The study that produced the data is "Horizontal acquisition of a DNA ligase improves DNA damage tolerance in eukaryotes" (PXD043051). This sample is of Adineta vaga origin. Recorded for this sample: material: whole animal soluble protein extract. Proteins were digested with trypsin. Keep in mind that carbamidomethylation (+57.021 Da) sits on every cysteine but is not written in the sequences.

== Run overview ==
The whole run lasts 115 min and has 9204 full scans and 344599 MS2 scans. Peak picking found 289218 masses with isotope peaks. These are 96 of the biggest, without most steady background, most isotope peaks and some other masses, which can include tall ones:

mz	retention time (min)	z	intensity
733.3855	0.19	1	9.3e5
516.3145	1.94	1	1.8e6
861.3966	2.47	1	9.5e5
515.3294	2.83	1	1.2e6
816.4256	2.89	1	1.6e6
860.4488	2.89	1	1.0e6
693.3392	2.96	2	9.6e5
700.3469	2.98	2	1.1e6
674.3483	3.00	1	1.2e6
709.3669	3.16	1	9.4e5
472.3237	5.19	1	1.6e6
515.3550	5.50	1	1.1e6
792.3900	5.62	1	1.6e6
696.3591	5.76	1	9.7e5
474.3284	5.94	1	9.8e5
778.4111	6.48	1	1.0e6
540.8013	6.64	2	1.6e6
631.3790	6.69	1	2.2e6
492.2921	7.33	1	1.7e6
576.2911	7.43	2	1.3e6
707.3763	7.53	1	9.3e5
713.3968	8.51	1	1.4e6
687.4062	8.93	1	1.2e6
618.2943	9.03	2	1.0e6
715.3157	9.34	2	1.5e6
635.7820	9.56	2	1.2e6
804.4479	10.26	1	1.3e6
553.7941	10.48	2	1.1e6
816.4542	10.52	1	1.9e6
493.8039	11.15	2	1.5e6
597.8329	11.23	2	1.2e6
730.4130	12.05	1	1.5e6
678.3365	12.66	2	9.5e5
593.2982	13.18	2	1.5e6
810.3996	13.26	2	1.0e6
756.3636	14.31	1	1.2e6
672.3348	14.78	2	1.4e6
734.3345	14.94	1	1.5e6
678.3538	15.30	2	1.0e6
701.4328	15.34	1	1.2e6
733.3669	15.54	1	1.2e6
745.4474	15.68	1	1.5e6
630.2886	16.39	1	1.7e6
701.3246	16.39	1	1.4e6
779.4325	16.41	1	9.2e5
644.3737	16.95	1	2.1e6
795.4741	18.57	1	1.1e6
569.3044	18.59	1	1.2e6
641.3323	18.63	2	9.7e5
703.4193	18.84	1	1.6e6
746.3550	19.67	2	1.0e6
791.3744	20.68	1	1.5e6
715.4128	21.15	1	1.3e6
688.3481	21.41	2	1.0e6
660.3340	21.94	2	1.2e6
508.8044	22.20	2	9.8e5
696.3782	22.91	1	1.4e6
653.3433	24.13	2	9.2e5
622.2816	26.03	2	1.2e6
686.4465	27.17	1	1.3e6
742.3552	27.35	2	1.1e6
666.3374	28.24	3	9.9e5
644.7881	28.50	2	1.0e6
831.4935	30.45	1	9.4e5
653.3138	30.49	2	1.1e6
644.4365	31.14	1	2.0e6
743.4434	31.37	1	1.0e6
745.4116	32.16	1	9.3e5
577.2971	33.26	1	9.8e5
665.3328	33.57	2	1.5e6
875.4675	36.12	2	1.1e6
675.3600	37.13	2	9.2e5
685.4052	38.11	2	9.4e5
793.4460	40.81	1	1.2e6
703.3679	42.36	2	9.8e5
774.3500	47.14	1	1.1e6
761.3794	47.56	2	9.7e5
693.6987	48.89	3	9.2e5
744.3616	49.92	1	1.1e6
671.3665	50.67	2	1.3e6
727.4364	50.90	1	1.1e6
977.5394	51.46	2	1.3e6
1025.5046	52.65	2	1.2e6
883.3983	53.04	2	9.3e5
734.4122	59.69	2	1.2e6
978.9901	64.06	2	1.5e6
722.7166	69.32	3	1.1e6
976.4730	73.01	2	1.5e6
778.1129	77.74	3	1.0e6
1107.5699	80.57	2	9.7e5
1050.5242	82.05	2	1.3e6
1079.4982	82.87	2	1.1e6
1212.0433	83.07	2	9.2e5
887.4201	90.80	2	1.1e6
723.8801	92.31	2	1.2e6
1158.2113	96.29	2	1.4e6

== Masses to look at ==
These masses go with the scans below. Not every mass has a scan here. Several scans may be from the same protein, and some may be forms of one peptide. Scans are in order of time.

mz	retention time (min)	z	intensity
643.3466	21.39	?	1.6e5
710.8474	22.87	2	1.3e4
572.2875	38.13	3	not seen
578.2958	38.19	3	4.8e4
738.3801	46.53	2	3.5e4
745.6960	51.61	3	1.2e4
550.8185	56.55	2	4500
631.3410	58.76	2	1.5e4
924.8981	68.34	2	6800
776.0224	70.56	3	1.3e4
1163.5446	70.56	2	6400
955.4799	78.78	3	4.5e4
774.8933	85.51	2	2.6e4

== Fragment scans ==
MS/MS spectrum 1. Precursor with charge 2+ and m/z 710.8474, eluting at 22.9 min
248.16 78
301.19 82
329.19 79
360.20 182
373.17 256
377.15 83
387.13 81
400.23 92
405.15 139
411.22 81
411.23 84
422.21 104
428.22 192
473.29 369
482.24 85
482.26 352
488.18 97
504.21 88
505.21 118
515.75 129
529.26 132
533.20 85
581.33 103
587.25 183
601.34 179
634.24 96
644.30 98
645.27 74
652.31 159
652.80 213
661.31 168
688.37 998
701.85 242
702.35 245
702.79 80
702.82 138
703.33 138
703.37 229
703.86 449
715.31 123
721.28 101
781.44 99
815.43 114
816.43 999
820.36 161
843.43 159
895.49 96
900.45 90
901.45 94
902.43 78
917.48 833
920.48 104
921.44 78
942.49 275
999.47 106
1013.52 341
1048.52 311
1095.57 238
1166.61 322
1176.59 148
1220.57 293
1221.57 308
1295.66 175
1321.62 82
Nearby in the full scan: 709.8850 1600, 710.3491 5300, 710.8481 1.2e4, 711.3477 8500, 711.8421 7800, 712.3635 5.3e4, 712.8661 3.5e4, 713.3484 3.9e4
Top candidate: no confident match

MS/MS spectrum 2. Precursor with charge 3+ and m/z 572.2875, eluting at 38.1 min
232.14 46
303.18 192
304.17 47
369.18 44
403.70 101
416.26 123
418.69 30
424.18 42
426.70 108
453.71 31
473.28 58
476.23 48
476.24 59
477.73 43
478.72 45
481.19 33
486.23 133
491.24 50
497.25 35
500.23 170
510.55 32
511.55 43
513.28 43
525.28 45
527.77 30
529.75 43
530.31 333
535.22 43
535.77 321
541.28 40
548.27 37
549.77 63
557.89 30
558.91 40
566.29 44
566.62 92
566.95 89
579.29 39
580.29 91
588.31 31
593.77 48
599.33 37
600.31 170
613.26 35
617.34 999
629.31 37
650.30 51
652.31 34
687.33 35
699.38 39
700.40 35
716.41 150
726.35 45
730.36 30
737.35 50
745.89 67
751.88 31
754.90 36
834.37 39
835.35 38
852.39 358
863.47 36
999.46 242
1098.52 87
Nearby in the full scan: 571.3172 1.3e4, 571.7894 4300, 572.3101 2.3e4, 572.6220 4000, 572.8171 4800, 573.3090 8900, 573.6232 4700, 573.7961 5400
Top candidate: EKE[-18.0106]RPDDFVSNLAGR
Posterior probability: 30%
Not ruled out: E[-18.0106]KERPDDFVSNLAGR, probability 30%; EKERPD[-18.0106]DFVSNLAGR, probability 10%; EKERPDD[-18.0106]FVSNLAGR, probability 10%
Source protein: Insulin-degrading enzyme (EDS130_LOCUS22661, A0A814SU56, Adineta ricciae)
Marked peaks for the leading candidate: 617.34 (y6); 852.39 (b7); 530.31 (y5); 999.46 (b8); 303.18 (y3); 500.23 (b8++); 600.31 (y6-NH3); 716.41 (y7); 416.26 (y4); 426.70 (b7++); 1098.52 (b9); 549.77 (b9++); 650.30 (b11++); 737.35 (b6); 232.14 (y2); 525.28 (b4); 369.18 (b3); 513.28 (y5-NH3); 699.38 (y7-NH3); 834.37 (b7-H2O); 835.35 (b7-NH3); 599.33 (y6-H2O); 863.47 (y8)

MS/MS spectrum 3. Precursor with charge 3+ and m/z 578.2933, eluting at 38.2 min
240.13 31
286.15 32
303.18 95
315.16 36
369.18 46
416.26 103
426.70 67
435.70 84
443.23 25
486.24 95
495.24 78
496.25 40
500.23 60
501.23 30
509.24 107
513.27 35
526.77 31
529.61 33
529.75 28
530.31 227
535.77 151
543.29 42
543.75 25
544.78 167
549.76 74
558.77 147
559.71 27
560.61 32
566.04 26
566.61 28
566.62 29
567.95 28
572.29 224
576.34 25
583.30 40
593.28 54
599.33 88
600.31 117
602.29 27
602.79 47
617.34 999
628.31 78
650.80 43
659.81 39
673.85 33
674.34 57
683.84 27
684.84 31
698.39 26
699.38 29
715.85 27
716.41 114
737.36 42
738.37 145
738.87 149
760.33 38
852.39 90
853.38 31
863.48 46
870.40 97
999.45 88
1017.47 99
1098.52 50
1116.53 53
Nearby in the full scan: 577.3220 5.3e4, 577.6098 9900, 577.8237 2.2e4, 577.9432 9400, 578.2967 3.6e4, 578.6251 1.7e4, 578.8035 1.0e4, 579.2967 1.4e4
Top candidate: EKERPDDFVSNLAGR
Posterior probability: 99%
Source protein: Insulin-degrading enzyme (EDS130_LOCUS22661, A0A814SU56, Adineta ricciae)
Marked peaks: 617.34 (y6); 530.31 (y5); 572.29 (precursor-H2O+++); 738.87 (y13++ iso1); 558.77 (b9++); 738.37 (y13++); 600.31 (y6-NH3); 716.41 (y7); 509.24 (b8++); 416.26 (y4); 1017.47 (b8); 870.40 (b7); 303.18 (y3); 852.39 (b7-H2O); 999.45 (b8-H2O); 599.33 (y6-H2O); 435.70 (b7++); 549.76 (b9-H2O++); 426.70 (b7-H2O++); 500.23 (b8-H2O++); 593.28 (b10-H2O++); 1116.53 (b9); 1098.52 (b9-H2O); 863.48 (y8); 369.18 (b3-H2O); 650.80 (b11-NH3++); 737.36 (b6-H2O); 543.29 (b4); 315.16 (int SNL); 513.27 (y5-NH3); 673.85 (y12++); 286.15 (y3-NH3); 853.38 (b7-NH3); 240.13 (b2-H2O); 699.38 (y7-NH3); 602.29 (b10++); 715.85 (b12++); 698.39 (y7-H2O)

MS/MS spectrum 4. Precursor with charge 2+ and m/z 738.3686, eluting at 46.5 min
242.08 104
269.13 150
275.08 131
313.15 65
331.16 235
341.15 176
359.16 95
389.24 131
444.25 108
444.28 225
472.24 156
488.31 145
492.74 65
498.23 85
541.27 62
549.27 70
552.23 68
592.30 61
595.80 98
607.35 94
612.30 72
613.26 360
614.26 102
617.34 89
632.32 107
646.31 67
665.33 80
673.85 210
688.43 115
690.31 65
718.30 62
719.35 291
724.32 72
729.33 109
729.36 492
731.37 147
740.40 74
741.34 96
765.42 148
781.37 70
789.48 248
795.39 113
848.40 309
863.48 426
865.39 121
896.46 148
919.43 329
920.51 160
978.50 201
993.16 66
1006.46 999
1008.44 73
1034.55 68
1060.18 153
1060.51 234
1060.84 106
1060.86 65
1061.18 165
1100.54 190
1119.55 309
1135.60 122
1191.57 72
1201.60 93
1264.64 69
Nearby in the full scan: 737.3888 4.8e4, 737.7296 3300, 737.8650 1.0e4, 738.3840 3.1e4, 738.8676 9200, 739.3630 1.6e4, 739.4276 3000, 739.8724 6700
Relative to scan 3, the neutral mass is about 257.14 Da lighter. Shared peaks include scan 3's y6, y8 and y12++. Moved by the same mass: scan 3's b7 to 613.26 (b5 here).
Top candidate: ERPDDFVSNLAGR
Posterior probability: 90%
Source protein: Insulin-degrading enzyme (EDS130_LOCUS22661, A0A814SU56, Adineta ricciae)
Marked peaks: 729.36 (precursor-H2O++); 863.48 (y8); 613.26 (b5); 673.85 (y12++); 978.50 (y9); 269.13 (b2-NH3); 595.80 (y11++); 617.34 (y6); 498.23 (b4); 665.33 (y12-NH3++)

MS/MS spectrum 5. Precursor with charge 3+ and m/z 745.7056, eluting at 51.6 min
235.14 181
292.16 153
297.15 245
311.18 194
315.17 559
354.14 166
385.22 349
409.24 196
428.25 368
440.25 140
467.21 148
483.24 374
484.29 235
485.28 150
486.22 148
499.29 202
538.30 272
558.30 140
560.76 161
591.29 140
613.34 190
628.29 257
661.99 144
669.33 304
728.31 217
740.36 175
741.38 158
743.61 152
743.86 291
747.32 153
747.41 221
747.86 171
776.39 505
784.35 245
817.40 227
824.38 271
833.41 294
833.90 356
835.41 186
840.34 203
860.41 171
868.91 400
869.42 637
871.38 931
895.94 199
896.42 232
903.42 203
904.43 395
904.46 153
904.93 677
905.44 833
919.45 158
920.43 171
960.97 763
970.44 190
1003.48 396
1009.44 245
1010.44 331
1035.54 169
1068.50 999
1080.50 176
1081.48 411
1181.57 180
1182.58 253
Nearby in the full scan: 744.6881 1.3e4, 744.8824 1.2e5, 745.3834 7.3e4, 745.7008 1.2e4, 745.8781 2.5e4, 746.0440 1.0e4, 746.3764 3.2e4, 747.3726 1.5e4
Top candidate: NISIEKPSIGWNCFDWLR
Posterior probability: 30%
Source protein: Uncharacterized protein (EDS130_LOCUS769, A0A813MV95, Adineta ricciae), if the peptide is right
Marked peaks: 905.44 (y14++ iso2); 960.97 (y15++); 904.93 (y14++ iso1); 315.17 (b3); 904.43 (y14++); 428.25 (b4); 1010.44 (y7); 297.15 (b3-H2O); 896.42 (y6); 613.34 (b11++)

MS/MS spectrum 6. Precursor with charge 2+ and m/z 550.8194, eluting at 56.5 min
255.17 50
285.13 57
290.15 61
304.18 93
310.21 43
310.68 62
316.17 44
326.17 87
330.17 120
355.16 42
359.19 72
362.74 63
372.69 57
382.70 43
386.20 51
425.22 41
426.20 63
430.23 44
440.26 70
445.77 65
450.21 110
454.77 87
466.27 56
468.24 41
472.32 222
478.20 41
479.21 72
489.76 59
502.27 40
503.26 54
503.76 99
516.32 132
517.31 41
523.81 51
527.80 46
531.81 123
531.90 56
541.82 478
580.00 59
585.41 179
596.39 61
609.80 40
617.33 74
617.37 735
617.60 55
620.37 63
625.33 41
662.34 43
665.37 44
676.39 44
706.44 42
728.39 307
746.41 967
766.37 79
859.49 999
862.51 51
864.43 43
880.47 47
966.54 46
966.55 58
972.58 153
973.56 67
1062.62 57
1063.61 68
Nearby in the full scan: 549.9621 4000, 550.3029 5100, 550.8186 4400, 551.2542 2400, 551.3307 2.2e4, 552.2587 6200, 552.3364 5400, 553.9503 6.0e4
Top candidate: QLLETIIDR
Posterior probability: 99%
Source protein: Insulin-degrading enzyme (EDS130_LOCUS22661, A0A814SU56, Adineta ricciae)
Marked peaks: 859.49 (y7); 746.41 (y6); 617.37 (y5); 541.82 (precursor-H2O++); 728.39 (y6-H2O); 972.58 (y8); 516.32 (y4); 290.15 (y2); 466.27 (b4-H2O); 386.20 (y3-NH3)

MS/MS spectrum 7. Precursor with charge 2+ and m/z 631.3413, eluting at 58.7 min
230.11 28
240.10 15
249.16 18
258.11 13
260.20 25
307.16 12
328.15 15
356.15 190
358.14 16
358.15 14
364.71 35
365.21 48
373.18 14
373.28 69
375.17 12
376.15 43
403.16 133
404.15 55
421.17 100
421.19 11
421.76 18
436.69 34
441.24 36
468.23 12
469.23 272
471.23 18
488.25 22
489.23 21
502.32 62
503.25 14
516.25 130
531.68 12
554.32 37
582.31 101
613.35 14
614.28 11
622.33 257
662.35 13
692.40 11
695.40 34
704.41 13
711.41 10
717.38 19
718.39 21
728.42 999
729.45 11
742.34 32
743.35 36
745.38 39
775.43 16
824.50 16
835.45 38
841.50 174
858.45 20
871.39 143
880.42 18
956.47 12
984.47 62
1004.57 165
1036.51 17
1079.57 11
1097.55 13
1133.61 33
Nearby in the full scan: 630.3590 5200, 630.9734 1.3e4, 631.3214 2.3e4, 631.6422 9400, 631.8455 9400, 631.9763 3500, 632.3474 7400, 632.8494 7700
Top candidate: QEYLPEELIK
Posterior probability: 99%
Source protein: Insulin-degrading enzyme (EDS130_LOCUS22661, A0A814SU56, Adineta ricciae)
Marked peaks: 728.42 (y6); 469.23 (int LPEE); 622.33 (precursor-H2O++); 356.15 (int PEE); 841.50 (y7); 1004.57 (y8); 871.39 (b7-H2O); 403.16 (b3-H2O); 516.25 (b4-H2O); 582.31 (int PEELI); 421.17 (b3); 373.28 (y3); 984.47 (b8-H2O); 502.32 (y4); 404.15 (b3-NH3); 364.71 (y6++); 1133.61 (y9); 742.34 (b6-H2O); 230.11 (a2); 260.20 (y2); 240.10 (b2-H2O); 503.25 (int EYLP); 613.35 (y5-H2O); 1097.55 (b9-H2O); 258.11 (b2); 614.28 (b5-NH3)

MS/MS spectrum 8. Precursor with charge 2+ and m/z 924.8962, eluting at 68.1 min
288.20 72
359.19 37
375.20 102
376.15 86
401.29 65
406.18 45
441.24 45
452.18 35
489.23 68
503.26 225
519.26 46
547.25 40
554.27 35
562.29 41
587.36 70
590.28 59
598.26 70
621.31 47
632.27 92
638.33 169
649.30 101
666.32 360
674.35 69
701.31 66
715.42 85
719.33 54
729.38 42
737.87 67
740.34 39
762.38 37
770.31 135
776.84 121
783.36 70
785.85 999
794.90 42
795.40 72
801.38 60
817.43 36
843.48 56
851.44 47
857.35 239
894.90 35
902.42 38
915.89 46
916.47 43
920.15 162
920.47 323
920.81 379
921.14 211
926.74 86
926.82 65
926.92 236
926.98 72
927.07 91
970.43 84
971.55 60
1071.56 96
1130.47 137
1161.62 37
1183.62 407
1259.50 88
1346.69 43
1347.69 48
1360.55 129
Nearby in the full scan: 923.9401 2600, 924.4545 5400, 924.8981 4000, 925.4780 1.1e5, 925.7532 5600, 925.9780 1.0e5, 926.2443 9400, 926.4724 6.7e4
Top candidate: DYPLTECLSGDYEMR
Posterior probability: 99%
Source protein: Insulin-degrading enzyme (EDS130_LOCUS22661, A0A814SU56, Adineta ricciae)
Marked peaks: 785.85 (y13++); 857.35 (y7); 1130.47 (y9); 770.31 (y6); 1360.55 (y11); 776.84 (y13-H2O++); 1259.50 (y10); 376.15 (b3); 970.43 (y8); 598.26 (y4); 489.23 (b4); 701.31 (b6-H2O); 590.28 (b5); 719.33 (b6); 915.89 (precursor-H2O++); 562.29 (a5)

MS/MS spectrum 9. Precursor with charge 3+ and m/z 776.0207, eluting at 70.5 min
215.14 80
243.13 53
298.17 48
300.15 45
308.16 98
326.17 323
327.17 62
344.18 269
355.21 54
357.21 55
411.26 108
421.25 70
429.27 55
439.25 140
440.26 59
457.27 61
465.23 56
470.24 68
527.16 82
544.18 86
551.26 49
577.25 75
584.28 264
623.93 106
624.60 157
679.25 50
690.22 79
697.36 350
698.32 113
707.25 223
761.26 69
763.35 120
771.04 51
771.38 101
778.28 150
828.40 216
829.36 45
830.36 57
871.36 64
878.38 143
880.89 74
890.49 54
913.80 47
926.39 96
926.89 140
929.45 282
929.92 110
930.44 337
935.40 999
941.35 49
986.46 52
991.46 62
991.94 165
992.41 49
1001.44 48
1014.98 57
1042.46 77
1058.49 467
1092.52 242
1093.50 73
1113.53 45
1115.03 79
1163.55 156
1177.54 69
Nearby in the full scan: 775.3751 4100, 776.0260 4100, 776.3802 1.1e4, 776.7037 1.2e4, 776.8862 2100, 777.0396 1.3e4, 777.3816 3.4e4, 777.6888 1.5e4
Top candidate: ELALP[+15.9949]EGCNYAYTMLNDAHK
Posterior probability: 70%
Source protein: Insulin-degrading enzyme (EDS130_LOCUS22661, A0A814SU56, Adineta ricciae), if the peptide is right
Marked peaks: 697.36 (y6); 929.45 (y8); 584.28 (y5); 1092.52 (y9); 828.40 (y7); 1163.55 (y10); 411.26 (int LALP[+15.9949]); 215.14 (a2); 1042.46 (y18++); 470.24 (y4); 465.23 (y8++); 355.21 (y3); 243.13 (b2); 829.36 (y14++)

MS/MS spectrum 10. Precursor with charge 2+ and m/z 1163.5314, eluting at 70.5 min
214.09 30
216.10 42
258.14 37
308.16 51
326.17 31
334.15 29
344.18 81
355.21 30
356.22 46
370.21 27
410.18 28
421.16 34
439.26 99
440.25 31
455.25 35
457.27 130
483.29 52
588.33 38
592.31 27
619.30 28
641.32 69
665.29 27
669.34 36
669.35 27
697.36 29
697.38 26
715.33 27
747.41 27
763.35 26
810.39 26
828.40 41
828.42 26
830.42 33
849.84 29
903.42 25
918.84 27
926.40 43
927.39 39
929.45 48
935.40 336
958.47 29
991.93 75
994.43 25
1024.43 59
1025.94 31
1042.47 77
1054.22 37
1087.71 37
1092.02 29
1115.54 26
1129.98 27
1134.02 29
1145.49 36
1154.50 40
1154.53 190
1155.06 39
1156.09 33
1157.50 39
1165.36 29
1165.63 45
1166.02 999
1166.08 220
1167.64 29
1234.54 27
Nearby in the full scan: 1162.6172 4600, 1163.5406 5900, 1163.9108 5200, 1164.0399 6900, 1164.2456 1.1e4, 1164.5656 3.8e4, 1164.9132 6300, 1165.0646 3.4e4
Top candidate: ELALP[+15.9949]EGCNYAYTMLNDAHK
Posterior probability: 35%
Source protein: Insulin-degrading enzyme (EDS130_LOCUS22661, A0A814SU56, Adineta ricciae), if the peptide is right
Marked peaks: 1154.53 (precursor-H2O++); 1042.47 (y18++); 929.45 (y8); 828.40 (y7); 1145.49 (b10-H2O); 669.34 (b6); 355.21 (y3); 697.36 (y6); 1234.54 (b11); 810.39 (y7-H2O)

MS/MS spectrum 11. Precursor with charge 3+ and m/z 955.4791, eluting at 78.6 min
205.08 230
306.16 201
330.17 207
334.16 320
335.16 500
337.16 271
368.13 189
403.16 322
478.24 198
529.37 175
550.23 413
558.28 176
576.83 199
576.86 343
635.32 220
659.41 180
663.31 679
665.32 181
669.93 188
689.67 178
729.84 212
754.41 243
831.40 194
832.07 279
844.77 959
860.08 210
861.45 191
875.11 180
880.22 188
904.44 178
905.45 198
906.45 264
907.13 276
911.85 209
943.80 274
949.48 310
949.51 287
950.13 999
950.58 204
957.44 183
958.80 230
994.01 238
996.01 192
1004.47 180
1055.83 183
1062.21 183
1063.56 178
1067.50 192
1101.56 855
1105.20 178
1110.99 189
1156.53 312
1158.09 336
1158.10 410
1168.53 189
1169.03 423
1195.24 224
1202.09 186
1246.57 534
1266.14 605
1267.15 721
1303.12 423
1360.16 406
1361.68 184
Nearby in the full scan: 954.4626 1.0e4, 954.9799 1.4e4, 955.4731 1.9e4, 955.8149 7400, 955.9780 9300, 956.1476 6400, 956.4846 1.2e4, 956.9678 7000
Top candidate: FWSEITNHQFCFGRPQLEVDLIK
Posterior probability: 90%
Source protein: Insulin-degrading enzyme (EDS130_LOCUS22661, A0A814SU56, Adineta ricciae)
Marked peaks: 1101.56 (y18++); 663.31 (b5); 1266.14 (y21++); 1246.57 (b20++); 1303.12 (b21++); 550.23 (b4); 1158.10 (y19++); 403.16 (int WSE); 334.16 (b2); 949.48 (precursor-H2O+++); 906.45 (y22+++); 994.01 (y16++); 635.32 (a5); 330.17 (int SEI); 306.16 (a2); 861.45 (y14++)

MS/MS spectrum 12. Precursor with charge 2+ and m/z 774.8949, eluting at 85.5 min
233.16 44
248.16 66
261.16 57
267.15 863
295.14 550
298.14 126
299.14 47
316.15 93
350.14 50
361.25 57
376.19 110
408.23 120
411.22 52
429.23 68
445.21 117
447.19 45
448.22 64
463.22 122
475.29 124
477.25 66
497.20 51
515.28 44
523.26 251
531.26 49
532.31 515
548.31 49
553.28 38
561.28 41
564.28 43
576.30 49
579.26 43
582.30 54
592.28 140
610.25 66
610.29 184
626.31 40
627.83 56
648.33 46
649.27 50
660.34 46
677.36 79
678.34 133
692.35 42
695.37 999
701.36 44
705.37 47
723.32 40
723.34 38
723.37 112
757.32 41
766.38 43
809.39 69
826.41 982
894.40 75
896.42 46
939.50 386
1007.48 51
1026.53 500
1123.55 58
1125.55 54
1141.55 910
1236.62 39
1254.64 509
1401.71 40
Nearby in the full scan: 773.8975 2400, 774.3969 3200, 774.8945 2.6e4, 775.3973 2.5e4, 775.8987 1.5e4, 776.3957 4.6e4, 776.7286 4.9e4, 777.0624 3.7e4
Top candidate: FFIDSLMYGNLTK
Posterior probability: 99%
Source protein: Insulin-degrading enzyme (EDS130_LOCUS22661, A0A814SU56, Adineta ricciae)
Marked peaks: 695.37 (y6); 826.41 (y7); 1141.55 (y10); 267.15 (a2); 295.14 (b2); 532.31 (y5); 1254.64 (y11); 1026.53 (y9); 939.50 (y8); 523.26 (b4); 610.29 (b5); 592.28 (b5-H2O); 678.34 (y6-NH3); 298.14 (int IDS-H2O); 475.29 (y4); 463.22 (int FIDS); 408.23 (b3); 723.37 (b6); 376.19 (int FID); 316.15 (int IDS); 677.36 (y6-H2O); 809.39 (y7-NH3); 429.23 (int IDSL); 248.16 (y2); 1123.55 (y10-H2O); 361.25 (y3); 627.83 (y11++); 582.30 (a5); 705.37 (b6-H2O); 447.19 (int DSLM); 515.28 (y5-NH3); 701.36 (y12++); 766.38 (precursor-NH3++); 692.35 (y12-H2O++); 1401.71 (y12); 1236.62 (y11-H2O)

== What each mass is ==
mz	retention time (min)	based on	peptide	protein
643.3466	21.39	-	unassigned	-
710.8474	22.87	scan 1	unassigned	-
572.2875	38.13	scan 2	EKE[-18.0106]RPDDFVSNLAGR (site uncertain)	Insulin-degrading enzyme (A0A814SU56)
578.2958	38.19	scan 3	EKERPDDFVSNLAGR	Insulin-degrading enzyme (A0A814SU56)
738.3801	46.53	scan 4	ERPDDFVSNLAGR	Insulin-degrading enzyme (A0A814SU56)
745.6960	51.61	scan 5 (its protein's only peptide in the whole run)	NISIEKPSIGWNCFDWLR (only a guess)	Uncharacterized protein (A0A813MV95), if the peptide is right (rests on one peptide)
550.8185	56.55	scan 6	QLLETIIDR	Insulin-degrading enzyme (A0A814SU56)
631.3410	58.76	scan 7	QEYLPEELIK	Insulin-degrading enzyme (A0A814SU56)
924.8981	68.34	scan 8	DYPLTECLSGDYEMR	Insulin-degrading enzyme (A0A814SU56)
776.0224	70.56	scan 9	ELALP[+15.9949]EGCNYAYTMLNDAHK (uncertain)	Insulin-degrading enzyme (A0A814SU56), if the peptide is right
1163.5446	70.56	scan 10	ELALP[+15.9949]EGCNYAYTMLNDAHK (only a guess)	Insulin-degrading enzyme (A0A814SU56), if the peptide is right
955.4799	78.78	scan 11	FWSEITNHQFCFGRPQLEVDLIK	Insulin-degrading enzyme (A0A814SU56)
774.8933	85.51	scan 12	FFIDSLMYGNLTK	Insulin-degrading enzyme (A0A814SU56)

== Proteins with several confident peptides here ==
- Scans 2, 3, 4, 6, 7, 8, 11 and 12: 7 peptides of Insulin-degrading enzyme (EDS130_LOCUS22661, A0A814SU56, Adineta ricciae). These scans cover residues 395-409, 412-426, 472-481, 612-620, 695-707 and 879-901 of its 1045 residues. Scans 9 and 10 may belong here too.